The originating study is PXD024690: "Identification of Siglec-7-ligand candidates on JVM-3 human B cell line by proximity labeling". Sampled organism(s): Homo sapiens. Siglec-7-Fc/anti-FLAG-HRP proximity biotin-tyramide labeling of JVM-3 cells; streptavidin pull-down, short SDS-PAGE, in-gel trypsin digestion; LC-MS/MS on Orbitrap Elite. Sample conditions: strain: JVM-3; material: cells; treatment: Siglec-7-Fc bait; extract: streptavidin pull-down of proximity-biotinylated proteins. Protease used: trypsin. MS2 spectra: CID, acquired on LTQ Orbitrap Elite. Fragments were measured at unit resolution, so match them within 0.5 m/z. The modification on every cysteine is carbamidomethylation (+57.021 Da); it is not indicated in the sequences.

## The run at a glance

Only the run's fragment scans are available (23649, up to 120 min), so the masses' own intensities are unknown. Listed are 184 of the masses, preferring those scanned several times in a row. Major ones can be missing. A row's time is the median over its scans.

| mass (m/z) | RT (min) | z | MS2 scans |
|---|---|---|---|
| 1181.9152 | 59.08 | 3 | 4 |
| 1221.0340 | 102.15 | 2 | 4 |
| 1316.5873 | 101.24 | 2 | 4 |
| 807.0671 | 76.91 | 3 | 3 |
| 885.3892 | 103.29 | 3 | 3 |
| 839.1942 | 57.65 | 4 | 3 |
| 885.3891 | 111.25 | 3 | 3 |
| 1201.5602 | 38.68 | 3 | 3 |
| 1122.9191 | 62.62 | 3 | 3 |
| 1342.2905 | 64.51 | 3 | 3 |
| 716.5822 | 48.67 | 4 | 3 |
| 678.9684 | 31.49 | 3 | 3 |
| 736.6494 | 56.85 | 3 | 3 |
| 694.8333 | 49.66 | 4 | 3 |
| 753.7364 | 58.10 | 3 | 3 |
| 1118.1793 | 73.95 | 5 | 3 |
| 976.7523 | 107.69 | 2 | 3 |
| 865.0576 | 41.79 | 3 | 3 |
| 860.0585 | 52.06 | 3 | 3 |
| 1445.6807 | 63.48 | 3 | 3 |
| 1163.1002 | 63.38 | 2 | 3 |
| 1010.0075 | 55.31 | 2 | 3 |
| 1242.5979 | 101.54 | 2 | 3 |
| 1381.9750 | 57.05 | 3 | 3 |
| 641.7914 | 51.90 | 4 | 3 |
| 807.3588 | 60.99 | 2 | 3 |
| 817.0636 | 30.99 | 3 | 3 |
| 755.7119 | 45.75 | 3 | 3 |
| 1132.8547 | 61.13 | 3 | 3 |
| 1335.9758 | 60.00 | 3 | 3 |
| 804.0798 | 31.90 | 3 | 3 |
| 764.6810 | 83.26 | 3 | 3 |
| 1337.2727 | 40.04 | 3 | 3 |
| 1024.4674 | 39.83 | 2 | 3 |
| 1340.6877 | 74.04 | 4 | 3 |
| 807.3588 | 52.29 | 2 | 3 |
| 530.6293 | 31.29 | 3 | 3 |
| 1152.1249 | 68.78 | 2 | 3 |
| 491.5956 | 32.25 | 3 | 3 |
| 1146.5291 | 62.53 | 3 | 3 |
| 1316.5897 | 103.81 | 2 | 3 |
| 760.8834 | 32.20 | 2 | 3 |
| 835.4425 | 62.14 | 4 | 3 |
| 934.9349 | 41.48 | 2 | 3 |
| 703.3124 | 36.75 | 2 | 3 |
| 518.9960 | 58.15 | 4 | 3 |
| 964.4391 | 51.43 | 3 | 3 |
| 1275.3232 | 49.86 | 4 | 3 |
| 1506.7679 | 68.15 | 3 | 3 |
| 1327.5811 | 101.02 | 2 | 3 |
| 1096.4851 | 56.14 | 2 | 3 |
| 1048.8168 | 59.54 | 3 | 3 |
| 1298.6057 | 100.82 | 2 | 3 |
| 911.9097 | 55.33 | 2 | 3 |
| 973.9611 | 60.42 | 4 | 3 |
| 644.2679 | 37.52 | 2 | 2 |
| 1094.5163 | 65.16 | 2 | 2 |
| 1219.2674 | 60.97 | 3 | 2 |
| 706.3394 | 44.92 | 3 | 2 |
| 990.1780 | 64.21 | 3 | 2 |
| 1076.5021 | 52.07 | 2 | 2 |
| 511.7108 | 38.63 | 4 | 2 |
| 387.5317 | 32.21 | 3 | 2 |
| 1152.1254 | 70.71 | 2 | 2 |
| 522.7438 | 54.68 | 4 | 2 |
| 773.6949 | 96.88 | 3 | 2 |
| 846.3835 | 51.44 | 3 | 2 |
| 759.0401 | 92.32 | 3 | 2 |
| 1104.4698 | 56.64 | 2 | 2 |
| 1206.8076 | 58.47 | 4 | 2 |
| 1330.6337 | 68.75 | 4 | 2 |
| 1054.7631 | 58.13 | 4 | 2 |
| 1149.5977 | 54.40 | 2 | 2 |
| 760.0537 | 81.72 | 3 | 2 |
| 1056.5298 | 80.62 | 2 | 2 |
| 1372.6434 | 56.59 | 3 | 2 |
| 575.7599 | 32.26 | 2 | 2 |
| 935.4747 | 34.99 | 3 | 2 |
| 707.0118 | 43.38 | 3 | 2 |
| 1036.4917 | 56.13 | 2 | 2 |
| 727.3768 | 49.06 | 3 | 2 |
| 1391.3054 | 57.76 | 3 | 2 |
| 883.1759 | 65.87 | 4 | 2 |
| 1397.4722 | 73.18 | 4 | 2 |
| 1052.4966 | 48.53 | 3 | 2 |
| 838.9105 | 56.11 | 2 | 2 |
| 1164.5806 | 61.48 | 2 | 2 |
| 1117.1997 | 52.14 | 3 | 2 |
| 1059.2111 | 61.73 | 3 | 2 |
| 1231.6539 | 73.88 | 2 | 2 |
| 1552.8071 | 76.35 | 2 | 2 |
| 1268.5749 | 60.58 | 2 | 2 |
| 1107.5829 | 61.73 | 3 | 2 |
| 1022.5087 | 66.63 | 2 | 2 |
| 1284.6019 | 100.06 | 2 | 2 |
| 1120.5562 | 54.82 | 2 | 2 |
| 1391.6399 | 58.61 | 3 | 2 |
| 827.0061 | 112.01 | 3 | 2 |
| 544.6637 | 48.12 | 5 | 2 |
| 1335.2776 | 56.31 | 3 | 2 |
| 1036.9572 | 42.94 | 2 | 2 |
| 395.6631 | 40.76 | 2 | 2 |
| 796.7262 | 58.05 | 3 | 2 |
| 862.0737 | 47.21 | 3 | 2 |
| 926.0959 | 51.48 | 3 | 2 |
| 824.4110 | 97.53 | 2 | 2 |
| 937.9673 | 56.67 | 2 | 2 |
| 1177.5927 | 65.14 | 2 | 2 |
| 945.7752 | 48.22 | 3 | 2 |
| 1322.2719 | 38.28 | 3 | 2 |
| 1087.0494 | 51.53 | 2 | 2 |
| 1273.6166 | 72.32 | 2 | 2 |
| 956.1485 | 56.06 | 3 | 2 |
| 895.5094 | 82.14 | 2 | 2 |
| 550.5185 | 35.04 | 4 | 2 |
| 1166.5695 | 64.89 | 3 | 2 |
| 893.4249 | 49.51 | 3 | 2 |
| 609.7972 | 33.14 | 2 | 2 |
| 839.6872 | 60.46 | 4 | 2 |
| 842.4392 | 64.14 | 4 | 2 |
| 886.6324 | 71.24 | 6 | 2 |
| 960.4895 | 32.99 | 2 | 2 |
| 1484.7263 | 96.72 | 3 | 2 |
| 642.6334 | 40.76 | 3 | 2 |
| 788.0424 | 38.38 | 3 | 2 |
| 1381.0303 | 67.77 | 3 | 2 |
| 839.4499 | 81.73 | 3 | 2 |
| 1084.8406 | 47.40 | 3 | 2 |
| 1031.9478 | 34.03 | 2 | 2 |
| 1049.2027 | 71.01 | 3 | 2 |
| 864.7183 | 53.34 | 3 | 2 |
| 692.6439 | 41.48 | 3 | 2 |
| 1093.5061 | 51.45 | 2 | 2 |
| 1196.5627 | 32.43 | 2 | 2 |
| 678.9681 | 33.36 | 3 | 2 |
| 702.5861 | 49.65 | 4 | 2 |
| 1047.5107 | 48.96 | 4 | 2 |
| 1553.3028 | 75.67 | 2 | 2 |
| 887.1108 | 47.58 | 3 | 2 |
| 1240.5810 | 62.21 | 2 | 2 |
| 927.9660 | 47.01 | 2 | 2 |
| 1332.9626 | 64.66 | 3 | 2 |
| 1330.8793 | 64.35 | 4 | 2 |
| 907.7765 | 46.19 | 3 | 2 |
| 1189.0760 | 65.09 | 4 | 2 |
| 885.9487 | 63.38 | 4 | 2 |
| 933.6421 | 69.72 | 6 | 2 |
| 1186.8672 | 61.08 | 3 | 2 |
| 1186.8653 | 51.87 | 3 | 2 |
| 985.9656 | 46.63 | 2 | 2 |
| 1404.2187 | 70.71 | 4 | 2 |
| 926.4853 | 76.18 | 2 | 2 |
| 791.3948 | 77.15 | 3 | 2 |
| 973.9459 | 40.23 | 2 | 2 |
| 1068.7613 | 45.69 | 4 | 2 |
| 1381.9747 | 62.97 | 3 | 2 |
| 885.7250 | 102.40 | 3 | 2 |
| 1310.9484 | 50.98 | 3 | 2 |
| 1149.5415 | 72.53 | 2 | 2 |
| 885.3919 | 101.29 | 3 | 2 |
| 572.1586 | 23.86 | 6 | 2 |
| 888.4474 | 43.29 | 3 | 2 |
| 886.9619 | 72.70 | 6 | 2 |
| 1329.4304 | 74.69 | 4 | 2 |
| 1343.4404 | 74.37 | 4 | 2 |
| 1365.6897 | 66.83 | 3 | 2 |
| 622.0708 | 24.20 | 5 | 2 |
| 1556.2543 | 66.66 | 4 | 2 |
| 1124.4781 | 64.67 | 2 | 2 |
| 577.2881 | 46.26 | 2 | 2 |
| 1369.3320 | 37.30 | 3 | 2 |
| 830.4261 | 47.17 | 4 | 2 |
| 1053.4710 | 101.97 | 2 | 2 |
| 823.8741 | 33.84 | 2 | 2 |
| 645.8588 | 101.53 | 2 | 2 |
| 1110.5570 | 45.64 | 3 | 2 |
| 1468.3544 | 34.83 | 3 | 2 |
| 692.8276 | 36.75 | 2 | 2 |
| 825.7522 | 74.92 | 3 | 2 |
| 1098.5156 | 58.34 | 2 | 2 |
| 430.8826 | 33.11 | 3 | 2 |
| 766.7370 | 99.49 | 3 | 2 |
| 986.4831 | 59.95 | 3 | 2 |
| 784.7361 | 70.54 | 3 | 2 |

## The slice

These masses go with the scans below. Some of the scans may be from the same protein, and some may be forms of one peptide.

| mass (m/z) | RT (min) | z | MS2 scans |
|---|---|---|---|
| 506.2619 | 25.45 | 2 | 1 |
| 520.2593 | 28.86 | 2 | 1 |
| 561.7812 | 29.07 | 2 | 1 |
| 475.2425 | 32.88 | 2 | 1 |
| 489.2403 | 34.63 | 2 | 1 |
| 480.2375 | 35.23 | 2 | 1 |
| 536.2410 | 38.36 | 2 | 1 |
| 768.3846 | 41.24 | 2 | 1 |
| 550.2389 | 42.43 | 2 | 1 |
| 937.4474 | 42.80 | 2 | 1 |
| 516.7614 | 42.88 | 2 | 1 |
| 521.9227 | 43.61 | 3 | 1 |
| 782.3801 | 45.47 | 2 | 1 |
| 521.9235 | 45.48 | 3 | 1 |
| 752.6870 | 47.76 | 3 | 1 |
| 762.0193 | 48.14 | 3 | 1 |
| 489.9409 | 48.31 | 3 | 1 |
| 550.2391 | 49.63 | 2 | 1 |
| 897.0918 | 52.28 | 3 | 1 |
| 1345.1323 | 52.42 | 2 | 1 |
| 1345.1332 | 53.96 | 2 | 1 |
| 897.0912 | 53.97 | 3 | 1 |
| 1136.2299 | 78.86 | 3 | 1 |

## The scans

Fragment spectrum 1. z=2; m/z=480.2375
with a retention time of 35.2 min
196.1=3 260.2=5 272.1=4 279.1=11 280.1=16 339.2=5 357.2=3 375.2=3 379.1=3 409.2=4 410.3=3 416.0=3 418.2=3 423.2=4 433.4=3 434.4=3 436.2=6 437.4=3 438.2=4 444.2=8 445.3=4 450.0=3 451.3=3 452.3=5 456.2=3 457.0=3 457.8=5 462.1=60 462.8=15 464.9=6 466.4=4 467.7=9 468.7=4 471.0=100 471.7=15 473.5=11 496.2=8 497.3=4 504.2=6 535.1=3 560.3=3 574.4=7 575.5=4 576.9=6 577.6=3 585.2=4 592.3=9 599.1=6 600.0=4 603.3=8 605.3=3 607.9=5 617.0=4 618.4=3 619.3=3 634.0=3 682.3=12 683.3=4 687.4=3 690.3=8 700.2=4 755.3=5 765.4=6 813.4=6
Proposed sequence: [+27.9949]-GPSSVEDIK (75%) / GPS[+27.9949]SVEDIK (10%) / something else (15%)
Source protein: Nucleophosmin (NPM1, P06748)
Assigned peaks for the first candidate:
mz,ion
260.2,y2 +IK
375.2,y3 +D
504.2,y4 +E
603.3,y5 +V
690.3,y6 +S
456.2,b5
700.2,b7 +ED
813.4,b8 +I
339.2,b4-H2O
438.2,b5-H2O
682.3,b7-H2O
471.0,prec-H2O++
683.3,b7-H2O 13C

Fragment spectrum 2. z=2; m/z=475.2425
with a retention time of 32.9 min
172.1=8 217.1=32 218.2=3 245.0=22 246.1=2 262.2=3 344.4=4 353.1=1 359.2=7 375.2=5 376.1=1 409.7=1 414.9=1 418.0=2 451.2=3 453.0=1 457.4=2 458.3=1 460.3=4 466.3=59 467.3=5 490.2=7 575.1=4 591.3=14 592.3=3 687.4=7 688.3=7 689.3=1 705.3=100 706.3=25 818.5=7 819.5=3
Proposed sequence: MINTDLSR (99%)
Source protein: Large ribosomal subunit protein uL4 (RPL4, P36578)
Assigned peaks:
mz,ion
262.2,y2 +SR
375.2,y3 +L
490.2,y4 +D
591.3,y5 +T
705.3,y6 +N
818.5,y7 +I
245.0,b2 +MI
359.2,b3 +N
460.3,b4 +T
575.1,b5 +D
687.4,y6-H2O
217.1,a2
466.3,prec-H2O++
376.1,y3 13C
592.3,y5 13C
706.3,y6 13C
819.5,y7 13C

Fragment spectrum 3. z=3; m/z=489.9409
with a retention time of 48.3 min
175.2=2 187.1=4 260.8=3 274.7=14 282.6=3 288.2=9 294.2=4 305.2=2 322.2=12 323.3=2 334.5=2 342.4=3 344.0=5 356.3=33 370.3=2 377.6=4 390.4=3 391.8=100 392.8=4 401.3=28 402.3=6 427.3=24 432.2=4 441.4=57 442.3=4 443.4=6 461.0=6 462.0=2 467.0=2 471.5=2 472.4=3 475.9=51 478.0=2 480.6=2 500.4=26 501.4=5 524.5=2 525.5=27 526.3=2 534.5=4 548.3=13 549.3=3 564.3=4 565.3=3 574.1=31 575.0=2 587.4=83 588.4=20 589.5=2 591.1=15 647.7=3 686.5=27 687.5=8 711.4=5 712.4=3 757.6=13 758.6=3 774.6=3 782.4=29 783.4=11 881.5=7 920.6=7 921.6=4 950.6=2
Proposed sequence: IPGWQAEVGKLNR (90%)
Source protein: Krueppel-like factor 11 (KLF11, O14901)
Assigned peaks:
mz,ion
175.2,y1 +R
587.4,y5
294.2,y5++
686.5,y6 +V
344.0,y6++
401.3,y10+++
782.4,b7
391.8,b7++
881.5,b8 +V
441.4,b8++
564.3,b5-H2O
588.4,y5 13C
687.5,y6 13C
783.4,b7 13C

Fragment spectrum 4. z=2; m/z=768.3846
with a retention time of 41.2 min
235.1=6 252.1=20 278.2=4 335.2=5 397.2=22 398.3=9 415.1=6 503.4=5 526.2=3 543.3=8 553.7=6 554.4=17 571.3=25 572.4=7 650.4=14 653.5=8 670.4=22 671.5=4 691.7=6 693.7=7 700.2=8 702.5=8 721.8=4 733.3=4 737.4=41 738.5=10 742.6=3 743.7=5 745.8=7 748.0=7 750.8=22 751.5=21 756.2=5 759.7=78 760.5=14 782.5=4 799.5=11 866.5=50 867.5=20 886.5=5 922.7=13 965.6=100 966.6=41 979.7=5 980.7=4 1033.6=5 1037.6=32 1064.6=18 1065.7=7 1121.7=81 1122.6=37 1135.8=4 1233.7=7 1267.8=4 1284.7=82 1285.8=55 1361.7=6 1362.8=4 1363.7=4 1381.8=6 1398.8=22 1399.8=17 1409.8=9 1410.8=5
Proposed sequence: HNYGVVESFTVQR (99%)
Source protein: HLA class II histocompatibility antigen, DRB1 beta chain (HLA-DRB1, P01911)
Assigned peaks:
mz,ion
503.4,y4
650.4,y5 +F
737.4,y6 +S
866.5,y7 +E
965.6,y8 +V
1064.6,y9 +V
1121.7,y10 +G
1284.7,y11 +Y
1398.8,y12 +N
700.2,y12++
252.1,b2 +HN
415.1,b3 +Y
571.3,b5 +GV
670.4,b6 +V
799.5,b7 +E
886.5,b8 +S
1033.6,b9 +F
1233.7,b11 +TV
1361.7,b12 +Q
1267.8,y11-NH3
1381.8,y12-NH3
235.1,b2-NH3
397.2,b3-H2O
554.4,b5-NH3
653.5,b6-NH3
782.5,b7-NH3
543.3,a5
759.7,prec-H2O++
572.4,b5 13C
671.5,b6 13C
738.5,y6 13C
867.5,y7 13C
966.6,y8 13C
1065.7,y9 13C
1122.6,y10 13C
1285.8,y11 13C
1362.8,b12 13C
1399.8,y12 13C

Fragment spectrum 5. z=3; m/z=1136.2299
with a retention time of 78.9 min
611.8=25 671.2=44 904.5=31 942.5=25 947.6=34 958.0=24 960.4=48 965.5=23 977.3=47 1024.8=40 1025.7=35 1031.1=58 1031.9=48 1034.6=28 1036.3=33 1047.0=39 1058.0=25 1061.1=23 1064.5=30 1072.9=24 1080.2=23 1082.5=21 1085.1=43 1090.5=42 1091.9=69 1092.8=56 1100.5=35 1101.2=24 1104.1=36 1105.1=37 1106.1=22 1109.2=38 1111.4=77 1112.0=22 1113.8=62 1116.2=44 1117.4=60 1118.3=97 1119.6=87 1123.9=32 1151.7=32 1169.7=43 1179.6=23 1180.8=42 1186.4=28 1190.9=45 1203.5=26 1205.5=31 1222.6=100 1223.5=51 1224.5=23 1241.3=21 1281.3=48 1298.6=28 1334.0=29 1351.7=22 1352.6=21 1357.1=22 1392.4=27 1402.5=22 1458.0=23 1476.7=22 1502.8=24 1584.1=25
Proposed sequence: TELLTLDPHNVDYLLGLFEPGDMQYELNR with an M+1 precursor (75%) / something else (25%)
Source protein: Alkaline phosphatase, tissue-nonspecific isozyme (ALPL, P05186), if the peptide is right
Assigned peaks:
mz,ion
1222.6,y10
611.8,y10++
1351.7,y11 +E
671.2,b6
1169.7,b21++
1357.1,b24++ +DMQ
1502.8,b26++ +YE
1223.5,y10 13C
1352.6,y11 13C

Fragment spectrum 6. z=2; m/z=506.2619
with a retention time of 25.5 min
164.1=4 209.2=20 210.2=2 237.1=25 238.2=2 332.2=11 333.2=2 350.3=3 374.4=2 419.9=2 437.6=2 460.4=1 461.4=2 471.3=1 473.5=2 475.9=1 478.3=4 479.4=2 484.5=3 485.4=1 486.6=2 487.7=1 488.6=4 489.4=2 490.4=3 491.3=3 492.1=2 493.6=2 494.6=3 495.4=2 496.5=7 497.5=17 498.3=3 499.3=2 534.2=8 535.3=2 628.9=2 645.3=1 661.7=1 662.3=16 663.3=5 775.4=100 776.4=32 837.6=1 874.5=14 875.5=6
Proposed sequence: HVLQCQAR (99%)
Source protein: Intercellular adhesion molecule 3 (ICAM3, P32942)
Assigned peaks:
mz,ion
534.2,y4
662.3,y5 +Q
775.4,y6 +L
874.5,y7 +V
237.1,b2 +HV
350.3,b3 +L
478.3,b4 +Q
332.2,b3-H2O
209.2,a2
497.5,prec-H2O++
479.4,b4 13C
535.3,y4 13C
663.3,y5 13C
776.4,y6 13C
875.5,y7 13C

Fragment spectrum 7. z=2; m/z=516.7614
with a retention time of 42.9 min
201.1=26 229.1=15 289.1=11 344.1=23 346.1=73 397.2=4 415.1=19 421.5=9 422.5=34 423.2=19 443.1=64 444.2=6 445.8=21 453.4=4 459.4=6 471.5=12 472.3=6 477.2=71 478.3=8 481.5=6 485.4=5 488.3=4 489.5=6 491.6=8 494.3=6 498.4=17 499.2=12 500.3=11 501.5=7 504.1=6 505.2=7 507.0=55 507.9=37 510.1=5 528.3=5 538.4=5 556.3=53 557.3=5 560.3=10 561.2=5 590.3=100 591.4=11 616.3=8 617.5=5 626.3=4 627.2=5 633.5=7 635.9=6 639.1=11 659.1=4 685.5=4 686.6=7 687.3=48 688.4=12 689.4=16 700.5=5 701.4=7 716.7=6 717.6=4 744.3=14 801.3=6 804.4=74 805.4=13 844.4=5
Proposed sequence: DIDVIMGGGR (99%)
Source protein: Alkaline phosphatase, tissue-nonspecific isozyme (ALPL, P05186)
Assigned peaks:
mz,ion
289.1,y3 +GGR
346.1,y4 +G
477.2,y5 +M
590.3,y6 +I
689.4,y7 +V
804.4,y8 +D
229.1,b2 +DI
344.1,b3 +D
443.1,b4 +V
556.3,b5 +I
687.3,b6 +M
744.3,b7 +G
801.3,b8 +G
201.1,a2
528.3,a5
444.2,b4 13C
478.3,y5 13C
557.3,b5 13C
591.4,y6 13C
688.4,b6 13C
805.4,y8 13C

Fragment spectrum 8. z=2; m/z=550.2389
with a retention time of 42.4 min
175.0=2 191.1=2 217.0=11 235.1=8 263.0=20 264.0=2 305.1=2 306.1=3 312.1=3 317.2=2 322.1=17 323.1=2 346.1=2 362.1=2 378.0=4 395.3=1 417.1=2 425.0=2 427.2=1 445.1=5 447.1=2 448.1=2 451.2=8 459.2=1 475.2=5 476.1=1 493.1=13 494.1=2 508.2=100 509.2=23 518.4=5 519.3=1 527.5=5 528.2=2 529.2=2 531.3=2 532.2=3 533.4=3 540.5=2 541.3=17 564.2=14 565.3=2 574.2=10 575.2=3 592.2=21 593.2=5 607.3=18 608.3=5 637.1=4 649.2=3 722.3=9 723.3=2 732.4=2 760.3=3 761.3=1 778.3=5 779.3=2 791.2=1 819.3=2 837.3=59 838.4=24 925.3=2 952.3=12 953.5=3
Proposed sequence: FDS[+27.9949]DVGEFR (90%)
Source protein: HLA class II histocompatibility antigen, DRB1 beta chain (HLA-DRB1, P01911) (or a close relative)
Assigned peaks:
mz,ion
175.0,y1 +R
322.1,y2 +F
451.2,y3 +E
508.2,y4 +G
607.3,y5 +V
722.3,y6 +D
837.3,y7 +S[+27.9949]
952.3,y8 +D
263.0,b2 +FD
378.0,b3 +S[+27.9949]
493.1,b4 +D
592.2,b5 +V
649.2,b6 +G
778.3,b7 +E
925.3,b8 +F
475.2,b4-H2O
574.2,b5-H2O
760.3,b7-H2O
235.1,a2
564.2,a5
541.3,prec-H2O++
476.1,b4-H2O 13C
494.1,b4 13C
509.2,y4 13C
575.2,b5-H2O 13C
593.2,b5 13C
608.3,y5 13C
723.3,y6 13C
761.3,b7-H2O 13C
779.3,b7 13C
838.4,y7 13C
953.5,y8 13C

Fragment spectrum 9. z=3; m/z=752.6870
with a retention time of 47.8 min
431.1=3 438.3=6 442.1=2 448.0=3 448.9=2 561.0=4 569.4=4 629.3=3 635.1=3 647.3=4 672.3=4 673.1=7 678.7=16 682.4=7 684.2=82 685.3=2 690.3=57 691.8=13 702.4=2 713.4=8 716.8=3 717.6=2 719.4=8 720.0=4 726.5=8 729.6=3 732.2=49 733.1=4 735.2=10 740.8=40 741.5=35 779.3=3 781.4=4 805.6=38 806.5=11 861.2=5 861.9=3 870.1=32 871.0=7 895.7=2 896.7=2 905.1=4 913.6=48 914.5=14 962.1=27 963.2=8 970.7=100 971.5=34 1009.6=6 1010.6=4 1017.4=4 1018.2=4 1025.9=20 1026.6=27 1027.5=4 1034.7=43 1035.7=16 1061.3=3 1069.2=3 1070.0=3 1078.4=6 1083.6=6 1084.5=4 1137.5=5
Proposed sequence: TSQNSELNNMQDLVEDYKK (99%)
Source protein: Keratin, type II cytoskeletal 2 epidermal (KRT2, P35908) (or a close relative), a common contaminant
Assigned peaks:
mz,ion
438.3,y3 +YKK
682.4,y5 +ED
781.4,y6 +V
1009.6,y8 +DL
1137.5,y9 +Q
569.4,y9++
635.1,y10++ +M
691.8,y11++ +N
805.6,y13++ +LN
870.1,y14++ +E
913.6,y15++ +S
970.7,y16++ +N
1034.7,y17++ +Q
690.3,y17+++
431.1,b4
647.3,b6 +SE
629.3,b6-H2O
1025.9,y17-H2O++ or y17-NH3++
1010.6,y8 13C

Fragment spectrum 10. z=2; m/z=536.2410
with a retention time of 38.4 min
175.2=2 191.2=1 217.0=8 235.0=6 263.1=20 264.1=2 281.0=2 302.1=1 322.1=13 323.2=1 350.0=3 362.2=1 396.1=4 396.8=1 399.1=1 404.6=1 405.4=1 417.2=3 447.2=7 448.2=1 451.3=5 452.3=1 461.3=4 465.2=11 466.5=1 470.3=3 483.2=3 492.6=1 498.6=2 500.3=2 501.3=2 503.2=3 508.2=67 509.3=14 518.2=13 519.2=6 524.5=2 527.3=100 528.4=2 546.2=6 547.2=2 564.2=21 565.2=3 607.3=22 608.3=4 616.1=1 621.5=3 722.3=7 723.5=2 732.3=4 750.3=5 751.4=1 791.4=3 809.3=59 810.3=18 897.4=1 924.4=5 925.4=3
Compared with scan 8, the neutral mass is about 28.00 Da lighter. The peaks in common include that scan's b2, y3, y4 and y5. Moved by the same mass: that scan's b3 to 350.0, b4 to 465.2, b5 to 564.2, b7 to 750.3, y7 to 809.3.
Proposed sequence: FDSDVGEFR (99%)
Source protein: HLA class II histocompatibility antigen, DRB1 beta chain (HLA-DRB1, P01911) (or a close relative)
Assigned peaks:
mz,ion
451.3,y3 +EFR
508.2,y4 +G
607.3,y5 +V
809.3,y7 +SD
924.4,y8 +D
263.1,b2 +FD
350.0,b3 +S
465.2,b4 +D
564.2,b5 +V
750.3,b7 +GE
791.4,y7-H2O
447.2,b4-H2O
546.2,b5-H2O
732.3,b7-H2O
235.0,a2
322.1,a3 or y2
527.3,prec-H2O++
448.2,b4-H2O 13C
452.3,y3 13C
509.3,y4 13C
547.2,b5-H2O 13C
565.2,b5 13C
608.3,y5 13C
751.4,b7 13C
810.3,y7 13C
925.4,y8 13C

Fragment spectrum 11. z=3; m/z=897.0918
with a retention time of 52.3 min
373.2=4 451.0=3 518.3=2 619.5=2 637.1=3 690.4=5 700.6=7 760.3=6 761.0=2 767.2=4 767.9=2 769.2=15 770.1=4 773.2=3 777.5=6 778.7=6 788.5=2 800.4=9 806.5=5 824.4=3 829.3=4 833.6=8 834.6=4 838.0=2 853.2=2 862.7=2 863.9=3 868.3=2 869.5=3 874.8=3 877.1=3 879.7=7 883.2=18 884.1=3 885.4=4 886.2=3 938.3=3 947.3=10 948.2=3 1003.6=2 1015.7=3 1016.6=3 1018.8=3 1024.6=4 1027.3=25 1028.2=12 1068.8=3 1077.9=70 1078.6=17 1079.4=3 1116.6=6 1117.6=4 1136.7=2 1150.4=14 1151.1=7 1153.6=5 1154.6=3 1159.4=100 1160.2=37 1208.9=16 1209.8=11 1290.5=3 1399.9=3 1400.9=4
Proposed sequence: SGEVYTCQVEHPSVTS[+27.9949]PLTVEWR (80%) / something else (20%)
Source protein: HLA class II histocompatibility antigen, DRB1 beta chain (HLA-DRB1, P01911) (or a close relative), if the peptide is right
Assigned peaks:
mz,ion
690.4,y5
1015.7,y8 +S[+27.9949]PL
1116.6,y9 +T
1399.9,y12 +PSV
700.6,y12++
769.2,y13++ +H
833.6,y14++ +E
883.2,y15++ +V
947.3,y16++ +Q
1027.3,y17++ +C
1077.9,y18++ +T
1159.4,y19++ +Y
1208.9,y20++ +V
373.2,b4
1024.6,b9
1153.6,b10 +E
1290.5,b11 +H
838.0,b15++
1150.4,y19-H2O++
800.4,y20-H2O+++
518.3,b5-H2O
1016.6,y8 13C
1117.6,y9 13C
1154.6,b10 13C
1400.9,y12 13C

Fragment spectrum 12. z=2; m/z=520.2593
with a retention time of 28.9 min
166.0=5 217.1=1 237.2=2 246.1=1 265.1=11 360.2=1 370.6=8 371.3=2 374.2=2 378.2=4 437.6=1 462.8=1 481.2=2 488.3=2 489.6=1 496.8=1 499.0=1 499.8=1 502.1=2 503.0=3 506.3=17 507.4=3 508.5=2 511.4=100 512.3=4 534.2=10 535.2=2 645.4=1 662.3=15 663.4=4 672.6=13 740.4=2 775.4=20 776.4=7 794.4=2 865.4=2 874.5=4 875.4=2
Relative to scan 6, the neutral mass is about 27.99 Da heavier. The peaks in common include scan 6's y4, y5, y6 and y7. Moved by the same mass: that scan's b2 to 265.1, b3 to 378.2, b4 to 506.3.
Proposed sequence: [+27.9949]-HVLQCQAR (90%)
Source protein: Intercellular adhesion molecule 3 (ICAM3, P32942)
Assigned peaks:
mz,ion
246.1,y2 +AR
374.2,y3 +Q
534.2,y4 +C
662.3,y5 +Q
775.4,y6 +L
874.5,y7 +V
166.0,b1 +[+27.9949]-H
265.1,b2 +V
378.2,b3 +L
506.3,b4 +Q
794.4,b6 +CQ
865.4,b7 +A
488.3,b4-H2O
237.2,a2
511.4,prec-H2O++
507.4,b4 13C
535.2,y4 13C
663.4,y5 13C
875.4,y7 13C

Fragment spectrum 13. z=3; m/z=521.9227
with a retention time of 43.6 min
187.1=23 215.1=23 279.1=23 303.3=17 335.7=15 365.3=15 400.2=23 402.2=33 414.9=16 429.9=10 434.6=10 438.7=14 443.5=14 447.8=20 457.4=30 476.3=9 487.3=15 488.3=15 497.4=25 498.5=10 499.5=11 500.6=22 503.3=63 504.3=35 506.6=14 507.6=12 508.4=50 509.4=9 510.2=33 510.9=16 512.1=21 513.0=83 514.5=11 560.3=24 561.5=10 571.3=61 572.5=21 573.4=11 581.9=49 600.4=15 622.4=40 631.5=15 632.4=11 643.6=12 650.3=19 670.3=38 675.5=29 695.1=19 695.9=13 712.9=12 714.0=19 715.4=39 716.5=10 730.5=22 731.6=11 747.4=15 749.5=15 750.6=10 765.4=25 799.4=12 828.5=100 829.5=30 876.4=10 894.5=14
Relative to scan 4, the neutral mass is about 27.99 Da heavier. The peaks in common include scan 4's b5, b6, b7, y4 and y5. Moved by the same mass, divided by the ion's charge: that scan's y6 to 765.4, y7 to 894.5, y12++ to 714.0.
Proposed sequence: HNYGVVES[+27.9949]FTVQR (90%)
Source protein: HLA class II histocompatibility antigen, DRB1 beta chain (HLA-DRB1, P01911)
Assigned peaks:
mz,ion
303.3,y2 +QR
402.2,y3 +V
503.3,y4 +T
650.3,y5 +F
765.4,y6 +S[+27.9949]
894.5,y7 +E
447.8,y7++
497.4,y8++ +V
714.0,y12++
571.3,b5
670.3,b6 +V
335.7,b6++
799.4,b7 +E
400.2,b7++
581.9,b10++ +S[+27.9949]FT
631.5,b11++ +V
622.4,b11-H2O++

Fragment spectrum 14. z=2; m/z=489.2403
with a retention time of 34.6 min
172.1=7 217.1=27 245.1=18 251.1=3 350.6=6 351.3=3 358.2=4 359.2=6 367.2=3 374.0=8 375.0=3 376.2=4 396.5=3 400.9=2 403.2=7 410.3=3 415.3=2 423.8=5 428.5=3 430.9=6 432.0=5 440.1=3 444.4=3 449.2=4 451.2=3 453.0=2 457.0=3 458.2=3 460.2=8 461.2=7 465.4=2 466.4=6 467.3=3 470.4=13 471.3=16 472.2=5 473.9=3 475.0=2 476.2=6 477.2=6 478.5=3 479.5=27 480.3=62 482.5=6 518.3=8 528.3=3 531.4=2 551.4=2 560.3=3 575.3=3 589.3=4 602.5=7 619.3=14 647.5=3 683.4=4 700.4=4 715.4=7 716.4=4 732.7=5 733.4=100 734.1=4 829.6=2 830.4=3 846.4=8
Against scan 2, this peptide measures about 28.00 Da heavier. Recurring here: that scan's b2, b3, b4 and b5. Moved by the same mass: that scan's y3 to 403.2, y4 to 518.3, y5 to 619.3, y6 to 733.4, y7 to 846.4.
Proposed sequence: MINTDLS[+27.9949]R (85%) / something else (15%)
Source protein: Large ribosomal subunit protein uL4 (RPL4, P36578)
Assigned peaks:
mz,ion
403.2,y3 +LS[+27.9949]R
518.3,y4 +D
619.3,y5 +T
733.4,y6 +N
846.4,y7 +I
245.1,b2 +MI
359.2,b3 +N
460.2,b4 +T
575.3,b5 +D
715.4,y6-H2O
217.1,a2
480.3,prec-H2O++

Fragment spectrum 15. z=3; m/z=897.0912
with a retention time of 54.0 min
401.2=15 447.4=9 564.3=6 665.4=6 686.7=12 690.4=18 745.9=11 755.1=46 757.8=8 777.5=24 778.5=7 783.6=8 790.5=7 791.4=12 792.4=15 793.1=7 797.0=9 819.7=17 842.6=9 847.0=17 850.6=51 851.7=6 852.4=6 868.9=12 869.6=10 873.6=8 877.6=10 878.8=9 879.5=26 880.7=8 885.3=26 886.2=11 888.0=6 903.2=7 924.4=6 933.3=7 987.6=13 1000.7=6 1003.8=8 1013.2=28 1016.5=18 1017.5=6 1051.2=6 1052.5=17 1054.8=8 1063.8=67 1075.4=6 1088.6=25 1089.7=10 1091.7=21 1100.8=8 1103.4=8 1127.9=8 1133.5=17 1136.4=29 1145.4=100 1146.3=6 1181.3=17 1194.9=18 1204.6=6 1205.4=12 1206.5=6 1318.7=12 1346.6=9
Proposed sequence: [+27.9949]-SGEVYTCQVEHPSVTSPLTVEWR (75%) / S[+27.9949]GEVYTCQVEHPSVTSPLTVEWR (10%) / something else (15%)
Source protein: HLA class II histocompatibility antigen, DRB1 beta chain (HLA-DRB1, P01911) (or a close relative)
Assigned peaks for the first candidate:
mz,ion
690.4,y5
987.6,y8 +SPL
1088.6,y9 +T
686.7,y12++ +PSV
755.1,y13++ +H
819.7,y14++ +E
868.9,y15++ +V
1013.2,y17++ +CQ
1063.8,y18++ +T
1145.4,y19++ +Y
1194.9,y20++ +V
797.0,y20+++
401.2,b4
564.3,b5 +Y
665.4,b6 +T
1052.5,b9 +CQV
1318.7,b11 +EH
1000.7,b18++
1051.2,b19++ +T
1100.8,b20++ +V
792.4,b14-H2O++
1091.7,b20-H2O++
1089.7,y9 13C

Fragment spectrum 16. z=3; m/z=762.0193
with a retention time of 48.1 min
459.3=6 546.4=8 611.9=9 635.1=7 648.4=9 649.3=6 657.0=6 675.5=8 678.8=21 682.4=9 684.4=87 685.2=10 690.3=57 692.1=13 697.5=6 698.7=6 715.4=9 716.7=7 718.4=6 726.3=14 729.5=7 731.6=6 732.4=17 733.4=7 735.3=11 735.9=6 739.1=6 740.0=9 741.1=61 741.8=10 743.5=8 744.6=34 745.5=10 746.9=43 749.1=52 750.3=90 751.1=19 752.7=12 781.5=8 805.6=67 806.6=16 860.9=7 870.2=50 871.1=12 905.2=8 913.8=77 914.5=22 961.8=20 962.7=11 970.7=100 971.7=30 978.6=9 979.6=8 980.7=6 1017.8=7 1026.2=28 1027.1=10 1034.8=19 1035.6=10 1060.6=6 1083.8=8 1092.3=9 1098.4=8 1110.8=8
Proposed sequence: [+27.9949]-TSQNSELNNMQDLVEDYKK (40%) / TS[+27.9949]QNSELNNMQDLVEDYKK (35%) / T[+27.9949]SQNSELNNMQDLVEDYKK (15%)
Source protein: Keratin, type II cytoskeletal 2 epidermal (KRT2, P35908) (or a close relative), a common contaminant
Assigned peaks for the first candidate:
mz,ion
682.4,y5
781.5,y6 +V
635.1,y10++
692.1,y11++ +N
749.1,y12++ +N
805.6,y13++ +L
870.2,y14++ +E
913.8,y15++ +S
970.7,y16++ +N
1034.8,y17++ +Q
690.3,y17+++
459.3,b4
546.4,b5 +S
743.5,b13-H2O++
1060.6,b18-H2O++

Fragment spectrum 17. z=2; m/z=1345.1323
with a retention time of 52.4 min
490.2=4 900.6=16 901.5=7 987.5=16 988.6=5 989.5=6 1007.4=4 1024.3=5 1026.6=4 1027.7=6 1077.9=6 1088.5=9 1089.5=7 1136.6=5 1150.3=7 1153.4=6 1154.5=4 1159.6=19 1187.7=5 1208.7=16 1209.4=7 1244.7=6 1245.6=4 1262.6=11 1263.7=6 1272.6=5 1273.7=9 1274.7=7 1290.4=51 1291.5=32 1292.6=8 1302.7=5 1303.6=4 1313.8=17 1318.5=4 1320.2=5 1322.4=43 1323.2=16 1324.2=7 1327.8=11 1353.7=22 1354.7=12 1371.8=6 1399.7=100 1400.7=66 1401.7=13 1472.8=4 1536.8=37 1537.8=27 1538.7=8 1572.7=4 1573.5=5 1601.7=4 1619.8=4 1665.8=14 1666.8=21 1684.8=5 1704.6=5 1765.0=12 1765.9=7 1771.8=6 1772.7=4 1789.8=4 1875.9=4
Proposed sequence: SGEVYTCQVEHPS[+27.9949]VTSPLTVEWR (85%) / something else (15%)
Source protein: HLA class II histocompatibility antigen, DRB1 beta chain (HLA-DRB1, P01911) (or a close relative)
Assigned peaks:
mz,ion
490.2,y3 +EWR
900.6,y7
987.5,y8 +S
1088.5,y9 +T
1187.7,y10 +V
1302.7,y11 +S[+27.9949]
1399.7,y12 +P
1536.8,y13 +H
1665.8,y14 +E
1765.0,y15 +V
1208.7,y20++
1024.3,b9
1153.4,b10 +E
1290.4,b11 +H
1601.7,b14 +PS[+27.9949]V
1789.8,b16 +TS
1875.9,y16-NH3
1007.4,b9-NH3
1272.6,b11-H2O
1684.8,b15-H2O
1771.8,b16-H2O
1262.6,a11
901.5,y7 13C
988.6,y8 13C
1089.5,y9 13C
1154.5,b10 13C
1291.5,b11 13C
1303.6,y11 13C
1400.7,y12 13C
1537.8,y13 13C
1765.9,y15 13C

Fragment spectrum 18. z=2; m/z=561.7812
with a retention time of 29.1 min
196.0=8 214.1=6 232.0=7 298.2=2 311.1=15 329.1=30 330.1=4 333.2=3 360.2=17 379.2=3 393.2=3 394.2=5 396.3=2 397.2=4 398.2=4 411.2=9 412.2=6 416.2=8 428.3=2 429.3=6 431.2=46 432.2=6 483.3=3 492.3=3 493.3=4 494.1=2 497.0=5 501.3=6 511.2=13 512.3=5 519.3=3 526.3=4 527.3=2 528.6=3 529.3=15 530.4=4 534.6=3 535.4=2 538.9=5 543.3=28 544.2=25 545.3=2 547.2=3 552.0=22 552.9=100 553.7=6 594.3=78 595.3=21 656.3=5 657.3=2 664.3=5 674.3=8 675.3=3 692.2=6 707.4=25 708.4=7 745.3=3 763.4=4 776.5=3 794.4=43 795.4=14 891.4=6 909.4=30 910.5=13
Proposed sequence: [+27.9949]-GKDSLYAQGR (85%) / something else (15%)
Source protein: Ribosomal protein eL42-like (RPL36AL, Q969Q0)
Assigned peaks:
mz,ion
232.0,y2 +GR
360.2,y3 +Q
431.2,y4 +A
594.3,y5 +Y
707.4,y6 +L
794.4,y7 +S
909.4,y8 +D
329.1,b3 +[+27.9949]-GKD
416.2,b4 +S
529.3,b5 +L
692.2,b6 +Y
763.4,b7 +A
776.5,y7-H2O
196.0,b2-H2O
311.1,b3-H2O
511.2,b5-H2O
674.3,b6-H2O
745.3,b7-H2O
501.3,a5
664.3,a6
552.9,prec-H2O++
432.2,y4 13C
530.4,b5 13C
595.3,y5 13C
708.4,y6 13C
795.4,y7 13C
910.5,y8 13C

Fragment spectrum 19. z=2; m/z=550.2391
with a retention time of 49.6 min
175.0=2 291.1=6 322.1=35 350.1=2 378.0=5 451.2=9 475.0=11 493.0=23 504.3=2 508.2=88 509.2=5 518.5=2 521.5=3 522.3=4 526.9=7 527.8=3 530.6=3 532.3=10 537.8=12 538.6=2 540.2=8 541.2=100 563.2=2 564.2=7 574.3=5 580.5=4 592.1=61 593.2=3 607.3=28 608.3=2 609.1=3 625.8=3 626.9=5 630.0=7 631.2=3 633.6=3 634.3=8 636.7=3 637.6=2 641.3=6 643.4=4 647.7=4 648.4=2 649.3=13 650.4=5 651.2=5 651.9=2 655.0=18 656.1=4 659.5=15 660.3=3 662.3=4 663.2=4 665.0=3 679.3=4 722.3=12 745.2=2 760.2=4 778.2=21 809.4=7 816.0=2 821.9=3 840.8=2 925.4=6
The same precursor as scan 8, but 7 min later. A modification may sit on another residue here, which would move the fragments between the two sites. Recurring here: that scan's b7, b8, y1, y2, y3, y4, y5 and y6.
Proposed sequence: [+27.9949]-FDSDVGEFR (90%)
Source protein: HLA class II histocompatibility antigen, DRB1 beta chain (HLA-DRB1, P01911) (or a close relative)
Assigned peaks:
mz,ion
175.0,y1 +R
322.1,y2 +F
451.2,y3 +E
508.2,y4 +G
607.3,y5 +V
722.3,y6 +D
809.4,y7 +S
291.1,b2 +[+27.9949]-FD
378.0,b3 +S
493.0,b4 +D
592.1,b5 +V
649.3,b6 +G
778.2,b7 +E
925.4,b8 +F
475.0,b4-H2O
574.3,b5-H2O
760.2,b7-H2O
350.1,a3
541.2,prec-H2O++
509.2,y4 13C
593.2,b5 13C
608.3,y5 13C
650.4,b6 13C

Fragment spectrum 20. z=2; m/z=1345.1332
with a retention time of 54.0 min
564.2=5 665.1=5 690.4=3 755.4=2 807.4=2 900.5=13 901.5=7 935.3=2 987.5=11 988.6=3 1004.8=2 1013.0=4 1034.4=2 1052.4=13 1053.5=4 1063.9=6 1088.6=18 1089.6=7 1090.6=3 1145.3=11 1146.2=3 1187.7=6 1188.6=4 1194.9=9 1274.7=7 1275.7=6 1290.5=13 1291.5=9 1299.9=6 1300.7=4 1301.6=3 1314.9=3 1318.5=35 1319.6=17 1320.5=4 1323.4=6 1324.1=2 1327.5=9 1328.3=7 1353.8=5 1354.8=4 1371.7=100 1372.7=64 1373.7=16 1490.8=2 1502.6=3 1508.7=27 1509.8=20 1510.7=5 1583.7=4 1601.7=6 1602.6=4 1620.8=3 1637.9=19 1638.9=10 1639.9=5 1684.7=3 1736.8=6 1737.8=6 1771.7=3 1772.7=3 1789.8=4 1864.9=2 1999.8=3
The same precursor as scan 17, but 2 min later. A modification may sit on another residue here, which would move the fragments between the two sites. The peaks in common include scan 17's b14, b16, y7, y8, y9 and y10.
Proposed sequence: [+27.9949]-SGEVYTCQVEHPSVTSPLTVEWR (55%) / S[+27.9949]GEVYTCQVEHPSVTSPLTVEWR (25%) / something else (20%)
Source protein: HLA class II histocompatibility antigen, DRB1 beta chain (HLA-DRB1, P01911) (or a close relative)
Assigned peaks for the first candidate:
mz,ion
690.4,y5
900.5,y7 +PL
987.5,y8 +S
1088.6,y9 +T
1187.7,y10 +V
1274.7,y11 +S
1371.7,y12 +P
1508.7,y13 +H
1637.9,y14 +E
1736.8,y15 +V
1864.9,y16 +Q
1013.0,y17++ +C
1145.3,y19++ +YT
1194.9,y20++ +V
564.2,b5
1052.4,b9
1318.5,b11 +EH
1502.6,b13 +PS
1601.7,b14 +V
1789.8,b16 +TS
1999.8,b18 +PL
1353.8,y12-H2O
1490.8,y13-H2O
1620.8,y14-NH3
807.4,b7-H2O
935.3,b8-H2O
1034.4,b9-H2O
1583.7,b14-H2O
1684.7,b15-H2O
1771.7,b16-H2O
1290.5,a11
901.5,y7 13C
988.6,y8 13C
1053.5,b9 13C
1089.6,y9 13C
1188.6,y10 13C
1275.7,y11 13C
1319.6,b11 13C
1372.7,y12 13C
1509.8,y13 13C
1602.6,b14 13C
1638.9,y14 13C
1737.8,y15 13C

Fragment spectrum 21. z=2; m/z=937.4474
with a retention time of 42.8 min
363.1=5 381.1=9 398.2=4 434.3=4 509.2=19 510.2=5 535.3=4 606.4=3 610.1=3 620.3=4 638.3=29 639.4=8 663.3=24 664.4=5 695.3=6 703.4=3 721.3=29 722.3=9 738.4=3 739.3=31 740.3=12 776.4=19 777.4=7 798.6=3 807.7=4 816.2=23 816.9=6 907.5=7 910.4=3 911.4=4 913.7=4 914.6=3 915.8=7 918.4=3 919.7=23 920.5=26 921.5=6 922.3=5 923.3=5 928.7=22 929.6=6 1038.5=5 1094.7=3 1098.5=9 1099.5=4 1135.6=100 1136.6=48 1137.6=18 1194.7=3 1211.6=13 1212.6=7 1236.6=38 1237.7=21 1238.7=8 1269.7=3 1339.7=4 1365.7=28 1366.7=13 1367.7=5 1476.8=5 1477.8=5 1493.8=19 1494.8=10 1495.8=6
Proposed sequence: [+27.9949]-SQHQETPVYLGATAGMR (80%) / S[+27.9949]QHQETPVYLGATAGMR (5%)
Source protein: Ectonucleoside triphosphate diphosphohydrolase 1 (ENTPD1, P49961)
Assigned peaks for the first candidate:
mz,ion
434.3,y4
535.3,y5 +T
606.4,y6 +A
663.3,y7 +G
776.4,y8 +L
1038.5,y10 +VY
1135.6,y11 +P
1236.6,y12 +T
1365.7,y13 +E
1493.8,y14 +Q
816.2,y15++ +H
381.1,b3 +[+27.9949]-SQH
509.2,b4 +Q
638.3,b5 +E
739.3,b6 +T
1098.5,b9 +PVY
1211.6,b10 +L
1339.7,b12 +GA
1476.8,y14-NH3
620.3,b5-H2O
721.3,b6-H2O
918.4,b8-NH3
1194.7,b10-NH3
928.7,prec-H2O++
510.2,b4 13C
639.4,b5 13C
664.4,y7 13C
740.3,b6 13C
777.4,y8 13C
1099.5,b9 13C
1136.6,y11 13C
1212.6,b10 13C
1237.7,y12 13C
1366.7,y13 13C
1477.8,y14-NH3 13C
1494.8,y14 13C

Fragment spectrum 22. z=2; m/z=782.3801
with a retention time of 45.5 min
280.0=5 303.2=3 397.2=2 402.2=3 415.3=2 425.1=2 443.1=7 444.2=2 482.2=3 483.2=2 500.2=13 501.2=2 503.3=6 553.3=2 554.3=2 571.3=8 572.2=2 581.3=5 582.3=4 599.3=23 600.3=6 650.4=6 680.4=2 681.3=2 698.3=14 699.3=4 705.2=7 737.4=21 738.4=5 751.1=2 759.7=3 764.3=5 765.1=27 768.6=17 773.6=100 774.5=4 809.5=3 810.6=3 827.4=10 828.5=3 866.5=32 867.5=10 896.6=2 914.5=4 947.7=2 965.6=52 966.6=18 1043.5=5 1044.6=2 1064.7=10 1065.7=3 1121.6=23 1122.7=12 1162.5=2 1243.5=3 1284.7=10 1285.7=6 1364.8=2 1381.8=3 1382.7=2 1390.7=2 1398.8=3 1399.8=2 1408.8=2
Same neutral mass as scan 13, in a different charge state, but 2 min later. A modification may sit on another residue here, which would move the fragments between the two sites. The peaks in common include scan 13's y2, y3, y4 and y5.
Proposed sequence: [+27.9949]-HNYGVVESFTVQR (85%) / something else (15%)
Source protein: HLA class II histocompatibility antigen, DRB1 beta chain (HLA-DRB1, P01911)
Assigned peaks:
mz,ion
303.2,y2 +QR
402.2,y3 +V
503.3,y4 +T
650.4,y5 +F
737.4,y6 +S
866.5,y7 +E
965.6,y8 +V
1064.7,y9 +V
1121.6,y10 +G
1284.7,y11 +Y
1398.8,y12 +N
280.0,b2 +[+27.9949]-HN
443.1,b3 +Y
500.2,b4 +G
599.3,b5 +V
698.3,b6 +V
827.4,b7 +E
914.5,b8 +S
1162.5,b10 +FT
1381.8,y12-NH3
482.2,b4-H2O
581.3,b5-H2O
680.4,b6-H2O
809.5,b7-H2O
1043.5,b9-H2O
1243.5,b11-H2O
415.3,a3
571.3,a5
773.6,prec-H2O++
444.2,b3 13C
501.2,b4 13C
600.3,b5 13C
699.3,b6 13C
738.4,y6 13C
828.5,b7 13C
867.5,y7 13C
966.6,y8 13C
1044.6,b9-H2O 13C
1065.7,y9 13C
1122.7,y10 13C
1285.7,y11 13C
1382.7,y12-NH3 13C
1399.8,y12 13C

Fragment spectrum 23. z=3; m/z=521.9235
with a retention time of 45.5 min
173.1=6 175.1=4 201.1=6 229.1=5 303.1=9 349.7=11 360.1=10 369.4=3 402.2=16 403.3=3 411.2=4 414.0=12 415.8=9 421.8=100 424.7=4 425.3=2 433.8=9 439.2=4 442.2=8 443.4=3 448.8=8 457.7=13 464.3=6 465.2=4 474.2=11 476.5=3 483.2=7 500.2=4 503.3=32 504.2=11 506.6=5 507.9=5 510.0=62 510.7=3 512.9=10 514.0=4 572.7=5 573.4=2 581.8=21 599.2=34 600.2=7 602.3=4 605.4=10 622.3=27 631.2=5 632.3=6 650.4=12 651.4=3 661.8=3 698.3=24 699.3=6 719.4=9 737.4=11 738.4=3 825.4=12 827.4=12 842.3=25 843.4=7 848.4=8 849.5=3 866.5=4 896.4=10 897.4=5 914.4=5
The same precursor as scan 13, but 2 min later. A modification may sit on another residue here, which would move the fragments between the two sites. The peaks in common include that scan's b10++, y2, y3, y4 and y5.
Proposed sequence: [+27.9949]-HNYGVVESFTVQR (80%) / something else (20%)
Source protein: HLA class II histocompatibility antigen, DRB1 beta chain (HLA-DRB1, P01911), if the peptide is right
Assigned peaks:
mz,ion
175.1,y1 +R
303.1,y2 +Q
402.2,y3 +V
503.3,y4 +T
650.4,y5 +F
737.4,y6 +S
369.4,y6++
866.5,y7 +E
433.8,y7++
500.2,b4
599.2,b5 +V
698.3,b6 +V
349.7,b6++
827.4,b7 +E
414.0,b7++
914.4,b8 +S
457.7,b8++
581.8,b10++ +FT
719.4,y6-H2O
360.1,y6-H2O++
848.4,y7-H2O
896.4,b8-H2O
622.3,b11-H2O++
403.3,y3 13C
504.2,y4 13C
600.2,b5 13C
651.4,y5 13C
699.3,b6 13C
738.4,y6 13C
849.5,y7-H2O 13C

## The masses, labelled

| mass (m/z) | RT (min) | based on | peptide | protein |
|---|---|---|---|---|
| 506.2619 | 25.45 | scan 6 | HVLQCQAR | ICAM3 |
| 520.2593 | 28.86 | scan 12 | [+27.9949]-HVLQCQAR | ICAM3 |
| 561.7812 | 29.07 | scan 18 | [+27.9949]-GKDSLYAQGR | RPL36AL |
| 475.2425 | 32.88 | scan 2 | MINTDLSR | RPL4 |
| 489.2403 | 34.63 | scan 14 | MINTDLS[+27.9949]R | RPL4 |
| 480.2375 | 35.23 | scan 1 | [+27.9949]-GPSSVEDIK (site uncertain) | NPM1 |
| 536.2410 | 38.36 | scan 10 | FDSDVGEFR | HLA-DRB1 (or a close relative) |
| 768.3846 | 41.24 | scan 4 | HNYGVVESFTVQR | HLA-DRB1 |
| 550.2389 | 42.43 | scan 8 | FDS[+27.9949]DVGEFR | HLA-DRB1 (or a close relative) |
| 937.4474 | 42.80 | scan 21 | [+27.9949]-SQHQETPVYLGATAGMR (site uncertain) | ENTPD1 |
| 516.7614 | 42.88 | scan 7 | DIDVIMGGGR | ALPL |
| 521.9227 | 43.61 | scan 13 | HNYGVVES[+27.9949]FTVQR | HLA-DRB1 |
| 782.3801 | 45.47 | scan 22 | [+27.9949]-HNYGVVESFTVQR | HLA-DRB1 |
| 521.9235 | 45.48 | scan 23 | [+27.9949]-HNYGVVESFTVQR (uncertain) | HLA-DRB1, if the peptide is right |
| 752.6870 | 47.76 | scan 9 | TSQNSELNNMQDLVEDYKK | KRT2 (or a close relative), a contaminant |
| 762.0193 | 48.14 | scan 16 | [+27.9949]-TSQNSELNNMQDLVEDYKK (site uncertain) | KRT2 (or a close relative), a contaminant |
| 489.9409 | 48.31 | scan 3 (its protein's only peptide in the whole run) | IPGWQAEVGKLNR | KLF11 (rests on one peptide) |
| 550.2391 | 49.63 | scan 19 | [+27.9949]-FDSDVGEFR | HLA-DRB1 (or a close relative) |
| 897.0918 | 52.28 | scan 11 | SGEVYTCQVEHPSVTS[+27.9949]PLTVEWR (uncertain) | HLA-DRB1 (or a close relative), if the peptide is right |
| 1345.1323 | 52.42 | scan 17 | SGEVYTCQVEHPS[+27.9949]VTSPLTVEWR | HLA-DRB1 (or a close relative) |
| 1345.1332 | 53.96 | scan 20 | [+27.9949]-SGEVYTCQVEHPSVTSPLTVEWR (site uncertain) | HLA-DRB1 (or a close relative) |
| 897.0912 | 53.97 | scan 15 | [+27.9949]-SGEVYTCQVEHPSVTSPLTVEWR (site uncertain) | HLA-DRB1 (or a close relative) |
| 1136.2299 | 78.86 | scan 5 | TELLTLDPHNVDYLLGLFEPGDMQYELNR with an M+1 precursor (uncertain) | ALPL, if the peptide is right |

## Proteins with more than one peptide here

- Scans 4, 8, 10, 13, 15, 17, 19, 20 and 22: 3 peptides of HLA class II histocompatibility antigen, DRB1 beta chain (HLA-DRB1, P01911). These scans cover residues 69-77, 110-122 and 196-218 of its 266 residues. 2 of the peptides could also come from a close relative. Scans 11 and 23 may belong here too.